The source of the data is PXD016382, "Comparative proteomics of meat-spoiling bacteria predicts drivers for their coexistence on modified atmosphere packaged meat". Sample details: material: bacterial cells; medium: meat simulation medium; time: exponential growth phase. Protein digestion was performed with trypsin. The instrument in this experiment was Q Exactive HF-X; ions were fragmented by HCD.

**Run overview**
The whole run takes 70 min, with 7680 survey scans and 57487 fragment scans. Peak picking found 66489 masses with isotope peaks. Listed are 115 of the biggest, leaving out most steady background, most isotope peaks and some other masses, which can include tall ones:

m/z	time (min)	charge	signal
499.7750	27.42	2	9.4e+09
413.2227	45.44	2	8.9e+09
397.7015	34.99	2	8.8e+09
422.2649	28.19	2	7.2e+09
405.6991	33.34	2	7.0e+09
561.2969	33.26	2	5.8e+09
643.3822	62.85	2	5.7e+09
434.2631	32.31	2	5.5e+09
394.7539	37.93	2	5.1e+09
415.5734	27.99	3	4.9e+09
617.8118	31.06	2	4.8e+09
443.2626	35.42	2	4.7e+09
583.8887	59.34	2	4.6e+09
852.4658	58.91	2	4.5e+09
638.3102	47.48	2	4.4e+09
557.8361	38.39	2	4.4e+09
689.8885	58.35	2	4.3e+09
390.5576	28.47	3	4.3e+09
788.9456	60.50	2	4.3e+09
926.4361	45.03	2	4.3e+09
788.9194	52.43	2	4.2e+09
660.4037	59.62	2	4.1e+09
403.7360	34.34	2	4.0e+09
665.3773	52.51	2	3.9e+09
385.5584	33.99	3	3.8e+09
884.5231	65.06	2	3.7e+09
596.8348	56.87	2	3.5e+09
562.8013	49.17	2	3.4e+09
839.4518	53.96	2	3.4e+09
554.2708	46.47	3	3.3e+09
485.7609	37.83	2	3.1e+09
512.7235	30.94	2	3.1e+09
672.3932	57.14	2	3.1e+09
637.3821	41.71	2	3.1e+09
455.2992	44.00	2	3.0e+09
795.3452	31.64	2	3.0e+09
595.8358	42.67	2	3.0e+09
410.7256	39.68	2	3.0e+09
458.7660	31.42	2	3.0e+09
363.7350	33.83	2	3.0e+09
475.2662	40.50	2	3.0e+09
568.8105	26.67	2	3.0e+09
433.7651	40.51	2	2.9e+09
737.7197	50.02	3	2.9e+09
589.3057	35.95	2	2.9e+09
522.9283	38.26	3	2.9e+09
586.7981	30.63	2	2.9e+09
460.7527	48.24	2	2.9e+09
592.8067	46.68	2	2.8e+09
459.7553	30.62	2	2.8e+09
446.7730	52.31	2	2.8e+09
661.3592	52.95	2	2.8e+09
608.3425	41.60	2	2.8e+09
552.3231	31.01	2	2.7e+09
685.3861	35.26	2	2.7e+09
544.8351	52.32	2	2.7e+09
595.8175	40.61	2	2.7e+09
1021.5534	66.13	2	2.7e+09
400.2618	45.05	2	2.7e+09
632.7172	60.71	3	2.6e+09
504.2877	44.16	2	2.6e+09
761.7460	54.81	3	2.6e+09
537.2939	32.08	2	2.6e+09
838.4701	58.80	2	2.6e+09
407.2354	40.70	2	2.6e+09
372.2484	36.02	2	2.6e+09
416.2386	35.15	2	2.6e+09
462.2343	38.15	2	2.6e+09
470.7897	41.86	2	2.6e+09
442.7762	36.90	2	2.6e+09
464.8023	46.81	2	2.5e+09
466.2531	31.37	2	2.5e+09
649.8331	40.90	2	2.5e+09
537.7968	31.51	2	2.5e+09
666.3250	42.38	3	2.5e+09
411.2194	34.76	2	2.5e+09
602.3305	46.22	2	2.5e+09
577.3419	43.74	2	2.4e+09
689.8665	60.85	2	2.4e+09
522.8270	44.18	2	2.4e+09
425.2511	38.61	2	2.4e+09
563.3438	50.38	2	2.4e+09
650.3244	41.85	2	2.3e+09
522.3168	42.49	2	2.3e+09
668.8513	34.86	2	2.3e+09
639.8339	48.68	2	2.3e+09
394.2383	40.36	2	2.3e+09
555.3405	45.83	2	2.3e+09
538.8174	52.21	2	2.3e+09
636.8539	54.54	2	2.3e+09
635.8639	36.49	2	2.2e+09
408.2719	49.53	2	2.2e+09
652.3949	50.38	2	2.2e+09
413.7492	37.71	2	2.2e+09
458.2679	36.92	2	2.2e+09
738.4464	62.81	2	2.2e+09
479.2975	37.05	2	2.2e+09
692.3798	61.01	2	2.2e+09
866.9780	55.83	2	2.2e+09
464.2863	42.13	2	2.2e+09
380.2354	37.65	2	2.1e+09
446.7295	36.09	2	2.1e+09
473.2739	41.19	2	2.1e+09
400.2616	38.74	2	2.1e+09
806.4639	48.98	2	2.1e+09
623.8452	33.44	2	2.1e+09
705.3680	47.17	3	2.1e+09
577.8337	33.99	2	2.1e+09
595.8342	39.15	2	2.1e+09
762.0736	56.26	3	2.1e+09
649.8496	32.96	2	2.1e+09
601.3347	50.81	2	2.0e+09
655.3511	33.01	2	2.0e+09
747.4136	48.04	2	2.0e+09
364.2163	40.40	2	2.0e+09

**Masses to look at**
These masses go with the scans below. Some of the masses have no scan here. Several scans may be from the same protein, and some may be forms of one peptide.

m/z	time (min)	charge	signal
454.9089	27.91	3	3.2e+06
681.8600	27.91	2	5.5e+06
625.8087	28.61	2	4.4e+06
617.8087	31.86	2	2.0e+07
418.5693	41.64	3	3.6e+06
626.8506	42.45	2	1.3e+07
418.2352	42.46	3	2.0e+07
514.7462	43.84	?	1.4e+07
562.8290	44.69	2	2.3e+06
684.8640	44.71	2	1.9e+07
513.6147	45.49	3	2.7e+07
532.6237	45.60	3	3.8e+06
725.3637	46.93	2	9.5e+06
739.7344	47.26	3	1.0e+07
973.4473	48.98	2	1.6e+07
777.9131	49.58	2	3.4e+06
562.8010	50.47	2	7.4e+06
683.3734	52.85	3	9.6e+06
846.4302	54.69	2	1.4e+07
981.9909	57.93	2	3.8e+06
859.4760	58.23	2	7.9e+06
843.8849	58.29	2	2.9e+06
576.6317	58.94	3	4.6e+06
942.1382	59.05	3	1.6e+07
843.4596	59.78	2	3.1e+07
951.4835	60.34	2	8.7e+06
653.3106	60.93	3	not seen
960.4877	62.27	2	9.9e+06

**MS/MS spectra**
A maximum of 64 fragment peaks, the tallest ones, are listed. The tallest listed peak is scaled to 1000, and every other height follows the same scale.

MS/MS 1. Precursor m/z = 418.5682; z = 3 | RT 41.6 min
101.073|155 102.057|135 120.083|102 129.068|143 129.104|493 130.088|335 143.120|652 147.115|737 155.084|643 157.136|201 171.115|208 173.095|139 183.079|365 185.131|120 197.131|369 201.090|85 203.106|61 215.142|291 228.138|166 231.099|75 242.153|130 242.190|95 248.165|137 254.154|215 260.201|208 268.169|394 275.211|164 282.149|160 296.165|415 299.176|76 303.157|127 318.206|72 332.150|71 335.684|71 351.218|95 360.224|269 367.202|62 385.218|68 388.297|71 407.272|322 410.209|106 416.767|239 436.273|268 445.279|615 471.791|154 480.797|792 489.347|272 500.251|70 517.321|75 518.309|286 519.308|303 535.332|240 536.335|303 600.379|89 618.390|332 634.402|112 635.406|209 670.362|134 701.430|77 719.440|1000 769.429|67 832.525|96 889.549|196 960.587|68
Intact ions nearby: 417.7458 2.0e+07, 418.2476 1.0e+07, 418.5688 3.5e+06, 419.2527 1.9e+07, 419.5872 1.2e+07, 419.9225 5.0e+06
Interpreted peaks: {"y1": 147.115, "y2": 248.165, "y4": 500.251, "y6": 670.362, "y6^2": 335.684, "y7": 769.429, "y7^2": 385.218, "y1-H2O": 129.104, "y1-NH3": 130.088, "y3-H2O^2": 173.095, "a1": 102.057, "a2": 215.142}
Peptide: EIEIVGIHDTK (confidence 80%)

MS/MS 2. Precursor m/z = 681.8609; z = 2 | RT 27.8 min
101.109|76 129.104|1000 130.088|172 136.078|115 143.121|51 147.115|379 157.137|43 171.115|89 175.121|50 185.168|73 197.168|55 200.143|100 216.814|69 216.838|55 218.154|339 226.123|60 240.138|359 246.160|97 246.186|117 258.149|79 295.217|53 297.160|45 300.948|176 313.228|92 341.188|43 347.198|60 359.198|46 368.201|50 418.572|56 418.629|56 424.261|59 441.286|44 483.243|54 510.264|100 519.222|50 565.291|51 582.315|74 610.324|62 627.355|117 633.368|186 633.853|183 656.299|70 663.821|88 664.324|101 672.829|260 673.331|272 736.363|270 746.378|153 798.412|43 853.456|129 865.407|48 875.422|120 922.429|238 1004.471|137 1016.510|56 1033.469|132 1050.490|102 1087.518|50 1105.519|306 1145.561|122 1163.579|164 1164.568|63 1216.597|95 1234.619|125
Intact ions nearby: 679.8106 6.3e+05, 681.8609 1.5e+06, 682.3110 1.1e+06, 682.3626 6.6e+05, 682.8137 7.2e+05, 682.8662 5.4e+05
Interpreted peaks: {"y1": 147.115, "y2": 218.154, "y3": 347.198, "y4": 510.264, "y6": 736.363, "y7": 865.407, "y8": 922.429, "y9": 1050.490, "y10": 1163.579, "y11": 1234.619, "b2": 200.143, "b3": 313.228, "b4": 441.286, "b6": 627.355, "b8": 853.456, "b10": 1145.561, "b11": 1216.597, "y1-H2O": 129.104, "y1-NH3": 130.088, "y9-NH3": 1033.469, "b3-H2O": 295.217, "b4-NH3": 424.261, "b6-NH3": 610.324, "a1": 101.109, "Y immonium": 136.078}
Peptide: KALQGEPEYEAK (confidence 99%)

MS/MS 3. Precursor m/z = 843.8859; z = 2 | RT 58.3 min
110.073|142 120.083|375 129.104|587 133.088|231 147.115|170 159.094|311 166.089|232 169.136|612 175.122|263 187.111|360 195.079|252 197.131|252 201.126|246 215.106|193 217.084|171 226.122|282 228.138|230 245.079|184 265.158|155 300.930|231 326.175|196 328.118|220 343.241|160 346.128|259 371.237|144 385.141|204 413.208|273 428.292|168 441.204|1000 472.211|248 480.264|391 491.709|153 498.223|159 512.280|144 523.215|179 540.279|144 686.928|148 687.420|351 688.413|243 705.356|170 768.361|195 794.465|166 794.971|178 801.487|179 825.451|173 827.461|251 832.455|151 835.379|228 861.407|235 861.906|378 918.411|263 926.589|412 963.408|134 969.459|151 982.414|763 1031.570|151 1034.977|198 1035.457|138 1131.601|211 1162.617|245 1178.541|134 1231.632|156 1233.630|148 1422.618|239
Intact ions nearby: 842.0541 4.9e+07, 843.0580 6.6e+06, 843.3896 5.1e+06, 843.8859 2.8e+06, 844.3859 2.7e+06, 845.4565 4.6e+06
Interpreted peaks: {"y1": 166.089, "y2": 265.158, "y6": 705.356, "b2": 217.084, "b7": 835.379, "b8": 982.414, "b8^2": 491.709, "b10": 1178.541, "b12": 1422.618, "b8-CH4SO": 918.411, "F immonium": 120.083}
Peptide: DTDKPFMM[Oxidation]PVEDVF (confidence 75%)

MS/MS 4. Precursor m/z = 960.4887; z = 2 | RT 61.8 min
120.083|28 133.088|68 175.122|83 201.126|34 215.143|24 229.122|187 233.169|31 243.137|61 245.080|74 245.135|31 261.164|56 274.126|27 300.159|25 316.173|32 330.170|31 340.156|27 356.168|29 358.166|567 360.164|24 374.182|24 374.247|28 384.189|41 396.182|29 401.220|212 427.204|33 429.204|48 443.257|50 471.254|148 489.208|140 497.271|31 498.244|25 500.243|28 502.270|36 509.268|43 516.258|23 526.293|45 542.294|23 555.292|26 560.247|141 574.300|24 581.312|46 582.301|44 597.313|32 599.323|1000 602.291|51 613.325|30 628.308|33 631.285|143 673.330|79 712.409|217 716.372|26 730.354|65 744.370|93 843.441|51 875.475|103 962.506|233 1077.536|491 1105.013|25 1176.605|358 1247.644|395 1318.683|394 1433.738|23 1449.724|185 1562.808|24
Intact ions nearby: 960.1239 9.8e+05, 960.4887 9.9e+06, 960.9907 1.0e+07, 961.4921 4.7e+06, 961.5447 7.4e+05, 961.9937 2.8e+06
Interpreted peaks: {"y1": 175.122, "y3": 401.220, "y4": 502.270, "y5": 599.323, "y6": 712.409, "y7": 875.475, "y8": 962.506, "y9": 1077.536, "y10": 1176.605, "y11": 1247.644, "y12": 1318.683, "y13": 1449.724, "y14": 1562.808, "b2": 229.122, "b3": 358.166, "b4": 471.254, "b5": 602.291, "b6": 673.330, "b7": 744.370, "b8": 843.441, "y3-NH3": 384.189, "y5-H2O": 581.312, "y5-NH3": 582.301, "b3-H2O": 340.156, "a2": 201.126, "a3": 330.170, "a4": 443.257, "a5": 574.300, "a7": 716.372, "int EL-CO": 215.143, "int EL": 243.137, "int DE": 245.080, "int LM": 245.135, "int MAA": 274.126, "int LMA": 316.173, "int ELM-H2O": 356.168, "int ELM": 374.182, "int DELM": 489.208}
Peptide: IDELMAAVDSYIPTPER (confidence 99%)

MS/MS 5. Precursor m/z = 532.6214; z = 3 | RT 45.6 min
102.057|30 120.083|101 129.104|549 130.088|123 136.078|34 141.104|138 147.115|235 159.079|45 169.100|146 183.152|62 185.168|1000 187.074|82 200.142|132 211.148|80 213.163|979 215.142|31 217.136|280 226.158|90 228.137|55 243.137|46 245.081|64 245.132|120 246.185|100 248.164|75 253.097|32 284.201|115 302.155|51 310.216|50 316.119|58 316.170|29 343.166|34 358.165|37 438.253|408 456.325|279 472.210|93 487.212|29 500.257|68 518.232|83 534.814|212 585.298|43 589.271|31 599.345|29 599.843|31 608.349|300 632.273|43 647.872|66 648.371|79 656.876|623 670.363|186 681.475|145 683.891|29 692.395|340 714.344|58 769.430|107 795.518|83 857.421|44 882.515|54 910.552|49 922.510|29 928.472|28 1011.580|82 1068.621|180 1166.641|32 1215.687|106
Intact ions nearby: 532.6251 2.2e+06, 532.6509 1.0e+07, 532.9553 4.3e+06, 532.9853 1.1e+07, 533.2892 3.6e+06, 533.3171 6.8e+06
Interpreted peaks: {"y1": 147.115, "y2": 248.164, "y4": 500.257, "y6": 670.363, "y7": 769.430, "y8": 882.515, "b2": 228.137, "b3": 343.166, "b4": 472.210, "b5": 585.298, "b6": 714.344, "y1-NH3": 130.088, "a1": 129.104, "a2": 200.142, "E immonium": 102.057}
Peptide: [Carbamidomethyl]-VADEIEIVGIHDTK (confidence 75%)

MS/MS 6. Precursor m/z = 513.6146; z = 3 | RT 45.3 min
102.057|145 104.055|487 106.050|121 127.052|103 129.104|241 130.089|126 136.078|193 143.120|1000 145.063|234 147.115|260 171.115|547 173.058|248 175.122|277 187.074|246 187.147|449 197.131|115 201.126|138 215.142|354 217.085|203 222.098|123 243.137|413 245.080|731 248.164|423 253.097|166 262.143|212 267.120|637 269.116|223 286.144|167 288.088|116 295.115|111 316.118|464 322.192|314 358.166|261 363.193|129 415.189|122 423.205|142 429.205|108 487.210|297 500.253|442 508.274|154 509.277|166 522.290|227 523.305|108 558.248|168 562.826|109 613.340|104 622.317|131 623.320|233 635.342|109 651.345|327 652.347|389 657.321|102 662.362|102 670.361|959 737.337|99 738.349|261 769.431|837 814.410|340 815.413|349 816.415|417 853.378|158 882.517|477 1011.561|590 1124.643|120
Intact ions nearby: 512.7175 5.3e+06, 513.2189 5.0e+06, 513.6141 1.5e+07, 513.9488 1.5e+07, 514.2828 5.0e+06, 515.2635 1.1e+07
Interpreted peaks: {"y1": 147.115, "y2": 248.164, "y3": 363.193, "y4": 500.253, "y5": 613.340, "y6": 670.361, "y7": 769.431, "y8": 882.517, "y9": 1011.561, "y10": 1124.643, "y10^2": 562.826, "b2": 171.115, "b3": 286.144, "b4": 415.189, "b6": 657.321, "y1-H2O": 129.104, "y1-NH3": 130.089, "y6-H2O": 652.347, "a2": 143.120, "int ADE": 316.118, "int DEI": 358.166, "int GIHD": 423.205, "int ADEI": 429.205, "int DEIE": 487.210, "E immonium": 102.057}
Peptide: VADEIEIVGIHDTK (confidence 99%)

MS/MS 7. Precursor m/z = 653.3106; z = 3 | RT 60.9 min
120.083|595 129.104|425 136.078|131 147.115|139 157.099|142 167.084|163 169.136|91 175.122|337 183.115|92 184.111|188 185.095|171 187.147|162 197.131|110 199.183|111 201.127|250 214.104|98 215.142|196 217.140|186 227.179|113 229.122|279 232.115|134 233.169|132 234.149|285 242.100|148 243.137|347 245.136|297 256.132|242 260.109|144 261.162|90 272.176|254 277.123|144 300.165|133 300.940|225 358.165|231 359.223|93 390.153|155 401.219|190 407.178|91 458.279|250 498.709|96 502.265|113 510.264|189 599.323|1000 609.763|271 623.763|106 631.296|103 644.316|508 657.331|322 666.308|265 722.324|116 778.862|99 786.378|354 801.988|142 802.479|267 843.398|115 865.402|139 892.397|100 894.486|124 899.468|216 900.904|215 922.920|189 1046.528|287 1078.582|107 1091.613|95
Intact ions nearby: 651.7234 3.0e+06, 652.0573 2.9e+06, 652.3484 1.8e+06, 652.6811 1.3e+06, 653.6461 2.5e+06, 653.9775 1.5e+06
Interpreted peaks: {"y1": 175.122, "y3": 401.219, "y4": 502.265, "y5": 599.323, "y5^2": 300.165, "y15^2": 865.402, "y16^2": 922.920, "b2": 229.122, "b3": 358.165, "a2": 201.127, "Y immonium": 136.078}
Peptide: IDELMAAVDSYIPTPER with a calcium ion in place of two protons (+37.947 Da); the site is not settled (confidence 40%)

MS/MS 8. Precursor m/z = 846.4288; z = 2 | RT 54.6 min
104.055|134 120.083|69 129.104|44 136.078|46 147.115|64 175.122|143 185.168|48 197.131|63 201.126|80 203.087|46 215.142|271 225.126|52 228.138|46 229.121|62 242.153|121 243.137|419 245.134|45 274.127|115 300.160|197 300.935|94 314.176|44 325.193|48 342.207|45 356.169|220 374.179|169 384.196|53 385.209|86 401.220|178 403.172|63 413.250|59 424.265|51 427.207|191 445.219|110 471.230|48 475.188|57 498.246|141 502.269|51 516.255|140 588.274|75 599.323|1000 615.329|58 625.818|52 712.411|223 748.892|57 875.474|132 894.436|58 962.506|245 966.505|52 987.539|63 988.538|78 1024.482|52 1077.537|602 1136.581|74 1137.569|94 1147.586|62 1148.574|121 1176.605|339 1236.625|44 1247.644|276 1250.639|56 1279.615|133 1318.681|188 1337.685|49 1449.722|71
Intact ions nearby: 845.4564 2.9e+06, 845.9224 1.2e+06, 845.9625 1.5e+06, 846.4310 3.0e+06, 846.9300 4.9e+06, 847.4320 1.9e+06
Against scan 4, this peptide measures about 228.12 Da lighter. Shared peaks include scan 4's y6, y7, y8, y9, y10, y11, y12 and y13. Moved by the same mass: that scan's b4 to 243.137 (b2 here), b5 to 374.179 (b3 here), b6 to 445.219 (b4 here), b7 to 516.255 (b5 here), b8 to 615.329 (b6 here).
Interpreted peaks: {"y1": 175.122, "y3": 401.220, "y4": 502.269, "y5": 599.323, "y6": 712.411, "y7": 875.474, "y8": 962.506, "y9": 1077.537, "y10": 1176.605, "y11": 1247.644, "y12": 1318.681, "y13": 1449.722, "b2": 243.137, "b3": 374.179, "b4": 445.219, "b5": 516.255, "b6": 615.329, "y3-NH3": 384.196, "b2-H2O": 225.126, "b3-H2O": 356.169, "b4-H2O": 427.207, "b5-H2O": 498.246, "a2": 215.142, "int MA": 203.087, "int AAV": 242.153, "int LM": 245.134, "int MAA": 274.127, "M immonium": 104.055, "Y immonium": 136.078}
Peptide: ELMAAVDSYIPTPER (confidence 99%)

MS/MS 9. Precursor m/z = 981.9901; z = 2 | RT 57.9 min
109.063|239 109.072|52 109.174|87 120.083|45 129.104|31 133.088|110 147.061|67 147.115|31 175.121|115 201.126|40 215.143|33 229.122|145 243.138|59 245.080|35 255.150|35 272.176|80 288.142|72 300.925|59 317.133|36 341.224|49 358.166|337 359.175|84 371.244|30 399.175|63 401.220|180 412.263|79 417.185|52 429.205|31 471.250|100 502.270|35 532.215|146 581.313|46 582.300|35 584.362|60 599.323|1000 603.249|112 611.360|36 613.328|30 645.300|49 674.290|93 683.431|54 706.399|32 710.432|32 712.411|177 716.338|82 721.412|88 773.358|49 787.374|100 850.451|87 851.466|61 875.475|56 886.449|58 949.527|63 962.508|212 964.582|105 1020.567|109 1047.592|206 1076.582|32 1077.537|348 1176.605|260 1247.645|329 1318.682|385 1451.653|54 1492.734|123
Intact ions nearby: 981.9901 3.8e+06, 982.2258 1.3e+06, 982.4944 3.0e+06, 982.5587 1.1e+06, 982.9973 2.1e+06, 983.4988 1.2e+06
Interpreted peaks: -
Peptide: unknown

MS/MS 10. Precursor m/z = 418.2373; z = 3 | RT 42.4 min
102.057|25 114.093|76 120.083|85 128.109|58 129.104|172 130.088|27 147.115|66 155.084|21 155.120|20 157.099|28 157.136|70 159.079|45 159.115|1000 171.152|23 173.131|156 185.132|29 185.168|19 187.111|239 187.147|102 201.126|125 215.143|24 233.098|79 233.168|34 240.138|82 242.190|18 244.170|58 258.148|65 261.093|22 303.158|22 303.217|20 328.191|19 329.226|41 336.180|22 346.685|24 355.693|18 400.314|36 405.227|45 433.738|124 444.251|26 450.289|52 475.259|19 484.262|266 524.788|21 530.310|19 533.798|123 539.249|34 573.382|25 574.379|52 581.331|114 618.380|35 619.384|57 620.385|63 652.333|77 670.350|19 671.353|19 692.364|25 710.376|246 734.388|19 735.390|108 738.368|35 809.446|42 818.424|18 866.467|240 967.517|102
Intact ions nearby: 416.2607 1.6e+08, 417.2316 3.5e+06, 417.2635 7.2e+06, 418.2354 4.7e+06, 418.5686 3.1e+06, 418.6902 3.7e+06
Interpreted peaks: {"y1": 147.115, "y2": 303.217, "y3": 450.289, "y4": 581.331, "y5": 710.376, "y5^2": 355.693, "y6": 809.446, "y6^2": 405.227, "y7": 866.467, "y7^2": 433.738, "y8": 967.517, "y8^2": 484.262, "y9^2": 533.798, "b2": 187.111, "b5": 444.251, "y1-H2O": 129.104, "y1-NH3": 130.088, "y5-H2O": 692.364, "y5-H2O^2": 346.685, "y8-H2O^2": 475.259, "y9-H2O^2": 524.788, "a2": 159.115, "int GV": 157.099, "int TG": 159.079, "int VT-CO": 173.131, "int VT": 201.126, "int EM-CO": 233.098, "int VTG-H2O": 240.138, "int VTG": 258.148, "int EM": 261.093, "E immonium": 102.057, "F immonium": 120.083}
Peptide: SVVTGVEMFRK (confidence 99%)

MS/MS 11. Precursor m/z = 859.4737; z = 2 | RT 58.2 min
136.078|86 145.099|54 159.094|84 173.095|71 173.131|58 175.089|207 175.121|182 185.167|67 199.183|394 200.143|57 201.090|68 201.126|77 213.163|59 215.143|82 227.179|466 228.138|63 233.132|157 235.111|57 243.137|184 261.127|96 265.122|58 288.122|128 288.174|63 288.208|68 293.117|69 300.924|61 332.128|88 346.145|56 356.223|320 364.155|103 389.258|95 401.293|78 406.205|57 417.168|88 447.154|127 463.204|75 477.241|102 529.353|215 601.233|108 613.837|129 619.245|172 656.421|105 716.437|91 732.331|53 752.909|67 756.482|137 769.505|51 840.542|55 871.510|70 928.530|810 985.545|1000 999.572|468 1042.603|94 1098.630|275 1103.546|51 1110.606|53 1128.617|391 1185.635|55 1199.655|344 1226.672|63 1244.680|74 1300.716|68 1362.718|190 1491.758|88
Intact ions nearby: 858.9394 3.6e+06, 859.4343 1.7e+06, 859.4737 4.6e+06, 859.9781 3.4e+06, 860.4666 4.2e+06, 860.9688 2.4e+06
Interpreted peaks: -
Peptide: unknown

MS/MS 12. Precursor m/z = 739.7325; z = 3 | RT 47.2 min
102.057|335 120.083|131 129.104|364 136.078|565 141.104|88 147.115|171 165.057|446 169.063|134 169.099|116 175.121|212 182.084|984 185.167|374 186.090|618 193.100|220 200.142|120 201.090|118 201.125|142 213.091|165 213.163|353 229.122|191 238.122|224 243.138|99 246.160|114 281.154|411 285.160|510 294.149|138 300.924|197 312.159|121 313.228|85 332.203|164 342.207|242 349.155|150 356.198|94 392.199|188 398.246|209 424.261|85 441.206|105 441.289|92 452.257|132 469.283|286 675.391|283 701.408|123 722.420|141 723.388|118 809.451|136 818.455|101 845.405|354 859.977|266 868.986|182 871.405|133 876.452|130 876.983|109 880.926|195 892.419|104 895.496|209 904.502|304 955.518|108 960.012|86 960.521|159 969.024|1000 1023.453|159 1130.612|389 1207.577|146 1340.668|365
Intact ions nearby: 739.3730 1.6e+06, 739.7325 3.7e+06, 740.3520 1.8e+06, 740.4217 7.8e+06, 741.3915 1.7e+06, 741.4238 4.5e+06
Interpreted peaks: {"y1": 182.084, "y2": 281.154, "b2": 186.090, "b3": 285.160, "b4": 398.246, "b5": 469.283, "b14^2": 701.408, "b16^2": 818.455, "b17^2": 868.986, "b18^2": 904.502, "b19^2": 969.024, "b2-NH3": 169.063, "b5-NH3": 452.257, "b16-H2O^2": 809.451, "b17-H2O^2": 859.977, "b18-H2O^2": 895.496, "b19-H2O^2": 960.012, "a5": 441.289, "int VL-CO": 185.167, "int AK": 200.142, "int AE": 201.090, "int EV-CO": 201.125, "int VL": 213.163, "int EV": 229.122, "int LAK": 313.228, "E immonium": 102.057, "F immonium": 120.083, "Y immonium": 136.078, "b19-H2O^2 M+1": 960.521}
Peptide: GQVLAKPGTITPHTSFTAEVY (confidence 99%)

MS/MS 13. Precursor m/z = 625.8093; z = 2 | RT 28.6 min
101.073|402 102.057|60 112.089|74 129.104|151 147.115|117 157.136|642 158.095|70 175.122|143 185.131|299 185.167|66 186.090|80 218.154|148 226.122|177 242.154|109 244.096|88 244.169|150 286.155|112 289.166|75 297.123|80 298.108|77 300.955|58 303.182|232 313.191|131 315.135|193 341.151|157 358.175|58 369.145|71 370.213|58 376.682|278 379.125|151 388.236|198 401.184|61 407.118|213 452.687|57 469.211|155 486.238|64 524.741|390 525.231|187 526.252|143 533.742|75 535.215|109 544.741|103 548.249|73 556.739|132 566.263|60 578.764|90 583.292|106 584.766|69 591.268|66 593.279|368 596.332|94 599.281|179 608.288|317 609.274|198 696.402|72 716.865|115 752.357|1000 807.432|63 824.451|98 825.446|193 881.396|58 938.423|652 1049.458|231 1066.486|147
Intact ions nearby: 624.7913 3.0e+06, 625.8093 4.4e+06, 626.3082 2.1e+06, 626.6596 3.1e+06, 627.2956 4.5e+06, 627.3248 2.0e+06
Interpreted peaks: {"y1": 147.115, "y2": 218.154, "y6": 752.357, "y6^2": 376.682, "y7": 881.396, "y8": 938.423, "y9": 1066.486, "y9^2": 533.742, "b2": 185.131, "b3": 313.191, "b4": 370.213, "y1-H2O": 129.104, "y9-NH3": 1049.458, "y9-H2O^2": 524.741, "y9-NH3^2": 525.231, "a2": 157.136, "int QG-CO": 158.095, "int QG": 186.090, "int LQ": 242.154, "int QGE-H2O": 297.123, "int QGE": 315.135, "int EP[Oxidation]EY": 535.215, "Q immonium": 101.073, "E immonium": 102.057}
Peptide: ALQGEP[Oxidation]EYEAK (confidence 45%)

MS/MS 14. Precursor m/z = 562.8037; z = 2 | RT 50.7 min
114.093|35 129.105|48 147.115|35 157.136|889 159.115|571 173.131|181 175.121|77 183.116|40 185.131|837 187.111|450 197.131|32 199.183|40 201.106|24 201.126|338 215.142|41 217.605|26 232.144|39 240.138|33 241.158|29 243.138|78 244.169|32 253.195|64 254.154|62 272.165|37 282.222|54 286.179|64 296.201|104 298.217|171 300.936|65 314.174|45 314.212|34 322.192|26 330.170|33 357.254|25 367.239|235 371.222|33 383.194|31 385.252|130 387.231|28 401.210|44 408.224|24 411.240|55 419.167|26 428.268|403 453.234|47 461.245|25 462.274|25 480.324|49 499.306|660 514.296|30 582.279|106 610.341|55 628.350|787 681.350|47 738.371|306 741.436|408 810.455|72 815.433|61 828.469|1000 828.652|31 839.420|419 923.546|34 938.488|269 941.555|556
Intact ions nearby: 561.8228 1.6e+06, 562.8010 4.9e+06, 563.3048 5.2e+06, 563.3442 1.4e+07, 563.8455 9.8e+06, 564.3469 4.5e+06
Compared with scan 10, this peptide measures about 128.10 Da lighter. Recurring here: scan 10's b2. Shifted by that mass: scan 10's y2 to 175.121 (y1 here), y3 to 322.192 (y2 here), y4 to 453.234 (y3 here), y5 to 582.279 (y4 here), y6 to 681.350 (y5 here).
Interpreted peaks: {"y1": 175.121, "y2": 322.192, "y3": 453.234, "y4": 582.279, "y5": 681.350, "y6": 738.371, "y7": 839.420, "y8": 938.488, "b2": 187.111, "b3": 286.179, "b4": 387.231, "a2": 159.115}
Peptide: SVVTGVEMFR (confidence 90%)
Looks chimeric with: AILSLEAPVGR [z=2] - b2 185.131, y2 232.144, b3 298.217, b4 385.252, y4 428.268, y5 499.306, y6 628.350, y7 741.436, y8 828.469, y9 941.555

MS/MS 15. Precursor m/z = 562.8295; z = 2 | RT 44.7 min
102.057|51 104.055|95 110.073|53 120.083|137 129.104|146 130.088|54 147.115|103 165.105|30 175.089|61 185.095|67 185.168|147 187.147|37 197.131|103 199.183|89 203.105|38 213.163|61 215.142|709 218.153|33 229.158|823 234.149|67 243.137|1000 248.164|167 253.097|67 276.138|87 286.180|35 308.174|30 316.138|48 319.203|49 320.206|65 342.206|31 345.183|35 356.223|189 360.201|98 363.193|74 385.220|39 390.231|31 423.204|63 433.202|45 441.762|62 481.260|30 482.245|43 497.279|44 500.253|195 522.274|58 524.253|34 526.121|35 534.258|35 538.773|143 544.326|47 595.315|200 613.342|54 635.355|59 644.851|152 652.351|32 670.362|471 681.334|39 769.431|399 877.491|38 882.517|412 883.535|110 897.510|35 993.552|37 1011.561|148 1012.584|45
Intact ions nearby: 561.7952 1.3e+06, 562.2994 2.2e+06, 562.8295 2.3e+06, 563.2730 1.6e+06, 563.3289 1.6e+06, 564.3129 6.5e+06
Against scan 6, this peptide measures about 414.18 Da lighter. Recurring here: that scan's y2, y3, y4, y5, y6, y7, y8 and y9. Moved by the same mass: scan 6's b6 to 243.137 (b2 here).
Interpreted peaks: {"y1": 147.115, "y2": 248.164, "y3": 363.193, "y4": 500.253, "y5": 613.342, "y6": 670.362, "y7": 769.431, "y7^2": 385.220, "y8": 882.517, "y8^2": 441.762, "y9": 1011.561, "b2": 243.137, "b3": 356.223, "b8": 877.491, "y1-H2O": 129.104, "y1-NH3": 130.088, "y3-H2O": 345.183, "y4-H2O": 482.245, "y6-H2O": 652.351, "y9-H2O": 993.552, "y9-H2O^2": 497.279, "a2": 215.142, "int IV-CO": 185.168, "int IV": 213.163, "int HD": 253.097, "int GIH": 308.174, "int EIV": 342.206, "int GIHD": 423.204, "E immonium": 102.057, "H immonium": 110.073}
Peptide: IEIVGIHDTK (confidence 99%)

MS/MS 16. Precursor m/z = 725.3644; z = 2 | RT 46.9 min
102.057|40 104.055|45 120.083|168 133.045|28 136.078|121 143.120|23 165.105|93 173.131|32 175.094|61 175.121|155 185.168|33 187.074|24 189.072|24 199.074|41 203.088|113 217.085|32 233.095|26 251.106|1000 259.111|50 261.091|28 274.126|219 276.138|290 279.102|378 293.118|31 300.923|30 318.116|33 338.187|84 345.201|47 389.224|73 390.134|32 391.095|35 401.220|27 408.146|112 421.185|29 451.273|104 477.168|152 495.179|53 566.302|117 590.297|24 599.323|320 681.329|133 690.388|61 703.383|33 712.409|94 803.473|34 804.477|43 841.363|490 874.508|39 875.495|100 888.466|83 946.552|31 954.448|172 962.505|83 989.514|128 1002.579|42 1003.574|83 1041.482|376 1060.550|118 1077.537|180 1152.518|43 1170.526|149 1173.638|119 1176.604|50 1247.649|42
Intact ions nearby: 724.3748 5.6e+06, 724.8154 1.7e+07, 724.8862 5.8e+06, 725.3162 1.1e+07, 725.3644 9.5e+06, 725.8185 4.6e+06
Relative to scan 8, the neutral mass is about 242.13 Da lighter. Shared peaks include scan 8's y1, y3, y5, y6, y8, y9, y10 and y11. Shifted by that mass: scan 8's b4 to 203.088 (b2 here), b5 to 274.126 (b3 here).
Interpreted peaks: {"y1": 175.121, "y3": 401.220, "y5": 599.323, "y6": 712.409, "y8": 962.505, "y9": 1077.537, "y10": 1176.604, "y11": 1247.649, "b2": 203.088, "b3": 274.126, "a2": 175.094, "E immonium": 102.057, "M immonium": 104.055, "Y immonium": 136.078}
Peptide: MAAVDSYIPTPER (confidence 99%)

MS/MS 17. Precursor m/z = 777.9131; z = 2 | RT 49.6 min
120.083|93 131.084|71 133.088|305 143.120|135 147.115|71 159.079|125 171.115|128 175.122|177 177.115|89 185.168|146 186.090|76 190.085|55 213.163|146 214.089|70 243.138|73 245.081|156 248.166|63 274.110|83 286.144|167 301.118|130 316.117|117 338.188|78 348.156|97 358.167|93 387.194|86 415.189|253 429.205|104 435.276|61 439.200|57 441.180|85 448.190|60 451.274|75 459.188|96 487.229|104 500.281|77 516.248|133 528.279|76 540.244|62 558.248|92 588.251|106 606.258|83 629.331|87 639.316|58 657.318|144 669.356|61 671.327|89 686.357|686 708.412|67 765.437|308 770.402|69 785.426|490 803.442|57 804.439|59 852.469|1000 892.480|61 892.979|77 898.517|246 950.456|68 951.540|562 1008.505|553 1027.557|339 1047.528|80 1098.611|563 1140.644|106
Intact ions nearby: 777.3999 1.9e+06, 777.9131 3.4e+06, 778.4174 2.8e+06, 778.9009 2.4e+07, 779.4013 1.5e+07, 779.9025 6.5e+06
Compared with scan 6, this peptide measures about 15.99 Da heavier. Recurring here: scan 6's b2, b3, b4, b6, y1 and y2. Moved by the same mass: that scan's y4 to 516.248, y5 to 629.331, y6 to 686.357, y7 to 785.426, y8 to 898.517.
Interpreted peaks: {"y1": 147.115, "y2": 248.166, "y4": 516.248, "y5": 629.331, "y6": 686.357, "y7": 785.426, "y8": 898.517, "y9": 1027.557, "y10": 1140.644, "b2": 171.115, "b3": 286.144, "b4": 415.189, "b5": 528.279, "b6": 657.318, "b7": 770.402, "a2": 143.120, "a4": 387.194, "a5": 500.281, "int ADE": 316.117, "int DEI": 358.167, "int ADEI": 429.205, "int GIH[Oxidation]D": 439.200}
Peptide: VADEIEIVGIH[Oxidation]DTK (confidence 70%)

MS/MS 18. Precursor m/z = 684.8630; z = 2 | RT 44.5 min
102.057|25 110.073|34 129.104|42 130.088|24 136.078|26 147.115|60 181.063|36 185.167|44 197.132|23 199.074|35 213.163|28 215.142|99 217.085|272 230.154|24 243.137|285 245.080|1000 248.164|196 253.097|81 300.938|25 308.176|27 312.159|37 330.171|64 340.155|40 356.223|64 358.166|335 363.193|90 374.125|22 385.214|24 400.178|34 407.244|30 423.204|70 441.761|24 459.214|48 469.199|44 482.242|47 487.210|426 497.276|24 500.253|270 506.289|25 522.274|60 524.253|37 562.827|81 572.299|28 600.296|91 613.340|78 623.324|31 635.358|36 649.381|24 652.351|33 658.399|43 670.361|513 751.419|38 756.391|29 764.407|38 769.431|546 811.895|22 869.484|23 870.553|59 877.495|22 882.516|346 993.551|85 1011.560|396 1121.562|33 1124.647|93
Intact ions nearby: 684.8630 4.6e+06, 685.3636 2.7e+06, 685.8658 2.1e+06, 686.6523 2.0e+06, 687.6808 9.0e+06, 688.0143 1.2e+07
Against scan 6, this peptide measures about 170.11 Da lighter. Shared peaks include scan 6's y4, y5, y6, y7, y8, y9, y10 and y10^2. Shifted by that mass: scan 6's b4 to 245.080 (b2 here), b6 to 487.210 (b4 here).
Interpreted peaks: {"y1": 147.115, "y2": 248.164, "y3": 363.193, "y4": 500.253, "y5": 613.340, "y6": 670.361, "y7": 769.431, "y8": 882.516, "y8^2": 441.761, "y9": 1011.560, "y9^2": 506.289, "y10": 1124.647, "y10^2": 562.827, "b2": 245.080, "b3": 358.166, "b4": 487.210, "b5": 600.296, "b7": 756.391, "b10": 1121.562, "y1-H2O": 129.104, "y1-NH3": 130.088, "y2-H2O": 230.154, "y4-H2O": 482.242, "y6-H2O": 652.351, "y7-H2O": 751.419, "y9-H2O": 993.551, "y9-H2O^2": 497.276, "b3-H2O": 340.155, "b4-H2O": 469.199, "a2": 217.085, "a3": 330.171, "a4": 459.214, "a5": 572.299, "int IV-CO": 185.167, "int IV": 213.163, "int EI-CO": 215.142, "int EI": 243.137, "int HD": 253.097, "int GIH": 308.176, "int IEI": 356.223, "int VGIH": 407.244, "int GIHD": 423.204, "E immonium": 102.057, "H immonium": 110.073}
Peptide: DEIEIVGIHDTK (confidence 99%)

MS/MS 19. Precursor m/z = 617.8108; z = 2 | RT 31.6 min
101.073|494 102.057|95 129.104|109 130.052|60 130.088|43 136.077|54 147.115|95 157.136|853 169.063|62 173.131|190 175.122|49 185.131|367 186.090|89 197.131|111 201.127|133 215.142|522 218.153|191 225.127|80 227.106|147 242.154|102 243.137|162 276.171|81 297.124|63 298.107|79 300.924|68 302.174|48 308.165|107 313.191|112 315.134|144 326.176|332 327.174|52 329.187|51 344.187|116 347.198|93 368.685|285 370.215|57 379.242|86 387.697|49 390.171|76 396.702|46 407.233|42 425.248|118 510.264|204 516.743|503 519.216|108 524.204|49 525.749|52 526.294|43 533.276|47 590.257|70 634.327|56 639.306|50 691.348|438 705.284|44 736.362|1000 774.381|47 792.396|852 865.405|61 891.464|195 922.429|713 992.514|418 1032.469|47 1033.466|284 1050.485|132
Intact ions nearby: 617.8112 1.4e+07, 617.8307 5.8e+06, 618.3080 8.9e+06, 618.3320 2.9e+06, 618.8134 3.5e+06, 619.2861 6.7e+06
Relative to scan 2, this peptide measures about 128.10 Da lighter. Recurring here: that scan's y1, y2, y3, y4, y6, y7, y8 and y9. Shifted by that mass: scan 2's b3 to 185.131 (b2 here), b4 to 313.191 (b3 here).
Interpreted peaks: {"y1": 147.115, "y2": 218.153, "y3": 347.198, "y4": 510.264, "y5": 639.306, "y6": 736.362, "y6^2": 368.685, "y7": 865.405, "y8": 922.429, "y9": 1050.485, "y9^2": 525.749, "b2": 185.131, "b3": 313.191, "b4": 370.215, "y1-H2O": 129.104, "y1-NH3": 130.088, "y2-NH3": 201.127, "y3-H2O": 329.187, "y9-H2O": 1032.469, "y9-NH3": 1033.466, "y9-H2O^2": 516.743, "a2": 157.136, "int QG": 186.090, "int EP": 227.106, "int LQ": 242.154, "int QGE-H2O": 297.124, "int QGE": 315.134, "int PEY": 390.171, "int EPEY": 519.216, "int PEYEA": 590.257, "Q immonium": 101.073, "E immonium": 102.057, "Y immonium": 136.077}
Peptide: ALQGEPEYEAK (confidence 99%)
Looks chimeric with: EITVTGTQETR [z=2] - y1 175.122, b2 243.137, y2 276.171, b3 344.187, y4 533.276, y5 634.327, y6 691.348, y7 792.396, y8 891.464, y9 992.514

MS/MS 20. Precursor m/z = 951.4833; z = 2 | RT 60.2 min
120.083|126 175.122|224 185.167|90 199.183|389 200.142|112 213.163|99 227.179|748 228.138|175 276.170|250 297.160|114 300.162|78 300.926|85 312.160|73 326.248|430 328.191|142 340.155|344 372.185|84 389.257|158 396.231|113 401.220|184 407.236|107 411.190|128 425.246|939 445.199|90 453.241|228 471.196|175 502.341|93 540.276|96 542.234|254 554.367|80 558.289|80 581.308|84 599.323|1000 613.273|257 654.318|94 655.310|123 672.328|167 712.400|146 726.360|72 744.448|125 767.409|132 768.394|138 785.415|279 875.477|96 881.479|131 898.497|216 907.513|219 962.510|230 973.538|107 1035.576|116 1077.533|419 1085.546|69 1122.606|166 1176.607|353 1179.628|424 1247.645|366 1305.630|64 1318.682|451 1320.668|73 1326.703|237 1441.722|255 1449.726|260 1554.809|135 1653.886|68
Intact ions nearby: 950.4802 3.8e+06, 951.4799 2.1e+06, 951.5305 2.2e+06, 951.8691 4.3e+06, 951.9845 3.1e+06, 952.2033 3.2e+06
Against scan 4, this peptide measures about 18.01 Da lighter. Recurring here: that scan's y5, y7, y8, y9, y10, y11, y12 and y13. Shifted by that mass: that scan's b3 to 340.155, b4 to 453.241, b7 to 726.360.
Interpreted peaks: {"y1": 175.122, "y3": 401.220, "y5": 599.323, "y7": 875.477, "y8": 962.510, "y9": 1077.533, "y10": 1176.607, "y11": 1247.645, "y12": 1318.682, "y13": 1449.726, "b3": 340.155, "b4": 453.241, "b7": 726.360, "y5-H2O": 581.308, "a3": 312.160, "a4": 425.246, "int D[Dehydrated]ELM": 471.196}
Peptide: ID[Dehydrated]ELMAAVDSYIPTPER (confidence 60%); else IDE[Dehydrated]LMAAVDSYIPTPER (confidence 30%)
The site of the modification is ambiguous.

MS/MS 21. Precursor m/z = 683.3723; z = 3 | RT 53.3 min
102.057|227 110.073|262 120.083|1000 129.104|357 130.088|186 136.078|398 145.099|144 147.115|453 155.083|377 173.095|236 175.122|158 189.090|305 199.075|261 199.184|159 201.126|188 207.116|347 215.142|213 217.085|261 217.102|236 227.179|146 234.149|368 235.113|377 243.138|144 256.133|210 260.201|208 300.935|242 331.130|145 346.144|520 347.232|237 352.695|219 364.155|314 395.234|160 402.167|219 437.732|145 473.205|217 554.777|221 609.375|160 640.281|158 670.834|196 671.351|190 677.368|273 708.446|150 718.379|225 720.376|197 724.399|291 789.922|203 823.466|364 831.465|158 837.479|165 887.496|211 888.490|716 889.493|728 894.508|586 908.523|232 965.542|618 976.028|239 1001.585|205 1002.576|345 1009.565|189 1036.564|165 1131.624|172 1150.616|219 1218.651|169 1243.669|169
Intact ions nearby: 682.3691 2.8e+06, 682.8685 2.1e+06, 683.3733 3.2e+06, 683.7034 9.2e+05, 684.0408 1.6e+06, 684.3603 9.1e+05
Interpreted peaks: {"y1": 147.115, "y2": 234.149, "y3": 347.232, "y5": 609.375, "y6": 708.446, "y7": 837.479, "y8": 908.523, "y9": 1009.565, "y11": 1243.669, "y14^2": 789.922, "y18^2": 976.028, "b2": 155.083, "b3": 256.133, "b7^2": 352.695, "b13^2": 670.834, "b14^2": 720.376, "y1-H2O": 129.104, "y1-NH3": 130.088, "y4-NH3^2": 215.142, "y16-NH3^2": 888.490, "b9-H2O^2": 437.732, "prec-H2O^3": 677.368, "E immonium": 102.057, "H immonium": 110.073, "F immonium": 120.083, "Y immonium": 136.078}
Peptide: PGTITPHTSFTAEVYVLSK (confidence 99%)

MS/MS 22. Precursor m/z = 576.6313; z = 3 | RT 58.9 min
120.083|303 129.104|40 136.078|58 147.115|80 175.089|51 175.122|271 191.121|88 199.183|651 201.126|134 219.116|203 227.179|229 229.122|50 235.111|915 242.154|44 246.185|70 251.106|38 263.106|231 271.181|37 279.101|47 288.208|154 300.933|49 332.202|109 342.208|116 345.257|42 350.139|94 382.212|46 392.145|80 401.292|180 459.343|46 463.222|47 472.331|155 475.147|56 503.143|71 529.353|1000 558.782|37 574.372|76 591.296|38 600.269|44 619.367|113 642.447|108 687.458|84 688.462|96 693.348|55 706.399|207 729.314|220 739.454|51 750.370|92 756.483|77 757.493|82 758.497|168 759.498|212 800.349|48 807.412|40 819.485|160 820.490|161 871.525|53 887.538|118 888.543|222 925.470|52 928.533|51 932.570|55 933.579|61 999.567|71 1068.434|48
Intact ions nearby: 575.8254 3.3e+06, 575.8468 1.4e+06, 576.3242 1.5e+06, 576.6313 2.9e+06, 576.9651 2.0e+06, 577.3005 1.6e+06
Interpreted peaks: {"y1": 175.122, "y2": 288.208, "y3": 401.292, "y4": 472.331, "y5": 529.353, "y7": 756.483, "y9": 928.533, "y10": 999.567, "b2": 227.179, "b3": 342.208, "b6": 729.314, "b7": 800.349, "y2-NH3": 271.181, "y7-NH3": 739.454, "b10-H2O": 1068.434, "a2": 199.183, "int IGA": 242.154, "int DYA": 350.139, "int LDYA": 463.222, "int DYAE[Cation:Al]": 503.143, "Y immonium": 136.078}
Peptide: LLDYAEAGDNIGALLR, carrying an aluminium ion in place of three protons (+23.958 Da) at an undetermined site (confidence 90%)

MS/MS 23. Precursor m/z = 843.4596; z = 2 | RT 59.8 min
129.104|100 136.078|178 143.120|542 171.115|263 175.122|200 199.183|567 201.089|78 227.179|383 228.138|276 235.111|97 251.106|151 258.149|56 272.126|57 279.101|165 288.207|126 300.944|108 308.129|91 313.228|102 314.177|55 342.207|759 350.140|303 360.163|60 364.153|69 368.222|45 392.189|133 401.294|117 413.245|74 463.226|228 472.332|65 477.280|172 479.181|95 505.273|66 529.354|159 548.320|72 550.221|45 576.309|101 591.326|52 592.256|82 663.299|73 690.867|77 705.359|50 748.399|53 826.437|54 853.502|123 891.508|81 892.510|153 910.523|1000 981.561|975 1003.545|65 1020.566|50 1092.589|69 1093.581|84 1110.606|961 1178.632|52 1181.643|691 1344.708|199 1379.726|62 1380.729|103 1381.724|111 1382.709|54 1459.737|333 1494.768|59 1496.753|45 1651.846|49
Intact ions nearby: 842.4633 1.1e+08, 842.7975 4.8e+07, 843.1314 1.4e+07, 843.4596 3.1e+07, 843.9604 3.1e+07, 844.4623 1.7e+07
Against scan 22, the neutral mass is about 41.97 Da lighter. The peaks in common include that scan's b2, b3, y1, y2, y3, y4 and y5.
Interpreted peaks: {"y1": 175.122, "y2": 288.207, "y3": 401.294, "y4": 472.332, "y5": 529.354, "y8": 853.502, "y9": 910.523, "y10": 981.561, "y11": 1110.606, "y12": 1181.643, "y12^2": 591.326, "y13": 1344.708, "y14": 1459.737, "b2": 227.179, "b3": 342.207, "b4": 505.273, "b5": 576.309, "b6": 705.359, "y9-H2O": 892.510, "y11-H2O": 1092.589, "y11-NH3": 1093.581, "b15-NH3": 1494.768, "a2": 199.183, "a4": 477.280, "int IG-CO": 143.120, "int IG": 171.115, "int AE": 201.089, "int NI": 228.138, "int YA": 235.111, "int DY-CO": 251.106, "int AEA": 272.126, "int DY": 279.101, "int DYA": 350.140, "int YAE": 364.153, "int LDY": 392.189, "int LDYA": 463.226, "int DYAE": 479.181, "Y immonium": 136.078}
Peptide: LLDYAEAGD[Dehydrated]NIGALLR (confidence 85%)

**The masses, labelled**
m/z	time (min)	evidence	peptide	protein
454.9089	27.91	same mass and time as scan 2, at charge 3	KALQGEPEYEAK	tuf
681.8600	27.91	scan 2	KALQGEPEYEAK	tuf
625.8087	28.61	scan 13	ALQGEP[Oxidation]EYEAK (only a guess)	tuf, if the peptide is right
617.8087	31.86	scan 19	ALQGEPEYEAK	tuf
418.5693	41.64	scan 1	EIEIVGIHDTK (uncertain)	tuf, if the peptide is right
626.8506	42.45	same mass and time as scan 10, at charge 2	SVVTGVEMFRK	tuf
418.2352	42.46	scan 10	SVVTGVEMFRK	tuf
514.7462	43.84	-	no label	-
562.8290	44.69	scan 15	IEIVGIHDTK	tuf
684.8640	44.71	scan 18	DEIEIVGIHDTK	tuf
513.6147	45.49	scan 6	VADEIEIVGIHDTK	tuf
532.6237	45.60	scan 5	[Carbamidomethyl]-VADEIEIVGIHDTK (uncertain)	tuf, if the peptide is right
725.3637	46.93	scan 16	MAAVDSYIPTPER	tuf
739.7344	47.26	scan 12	GQVLAKPGTITPHTSFTAEVY	tuf
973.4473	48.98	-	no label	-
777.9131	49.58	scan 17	VADEIEIVGIH[Oxidation]DTK (uncertain)	tuf, if the peptide is right
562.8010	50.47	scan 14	SVVTGVEMFR	tuf
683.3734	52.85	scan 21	PGTITPHTSFTAEVYVLSK	tuf
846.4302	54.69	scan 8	ELMAAVDSYIPTPER	tuf
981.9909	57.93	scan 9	no label	-
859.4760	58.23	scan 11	no label	-
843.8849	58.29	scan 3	DTDKPFMM[Oxidation]PVEDVF (uncertain)	tuf, if the peptide is right
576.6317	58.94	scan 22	LLDYAEAGDNIGALLR plus an aluminium ion in place of three protons (+23.958 Da), site not determined	tuf
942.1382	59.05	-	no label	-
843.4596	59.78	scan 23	LLDYAEAGD[Dehydrated]NIGALLR	tuf
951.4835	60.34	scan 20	ID[Dehydrated]ELMAAVDSYIPTPER (site uncertain)	tuf
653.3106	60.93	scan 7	IDELMAAVDSYIPTPER, carrying a calcium ion in place of two protons (+37.947 Da) at an undetermined site (only a guess)	tuf, if the peptide is right
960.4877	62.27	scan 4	IDELMAAVDSYIPTPER	tuf

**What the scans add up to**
- Scans 2, 4, 6, 8, 10, 12, 14, 15, 16, 18, 19, 20, 21, 22 and 23: 13 peptides of Elongation factor Tu (tuf, A0A1D2KGU1). These scans cover residues 177-205, 239-252, 254-280 and 290-314 of its 394 residues. Scans 1, 3, 5, 7, 13 and 17 may belong here too.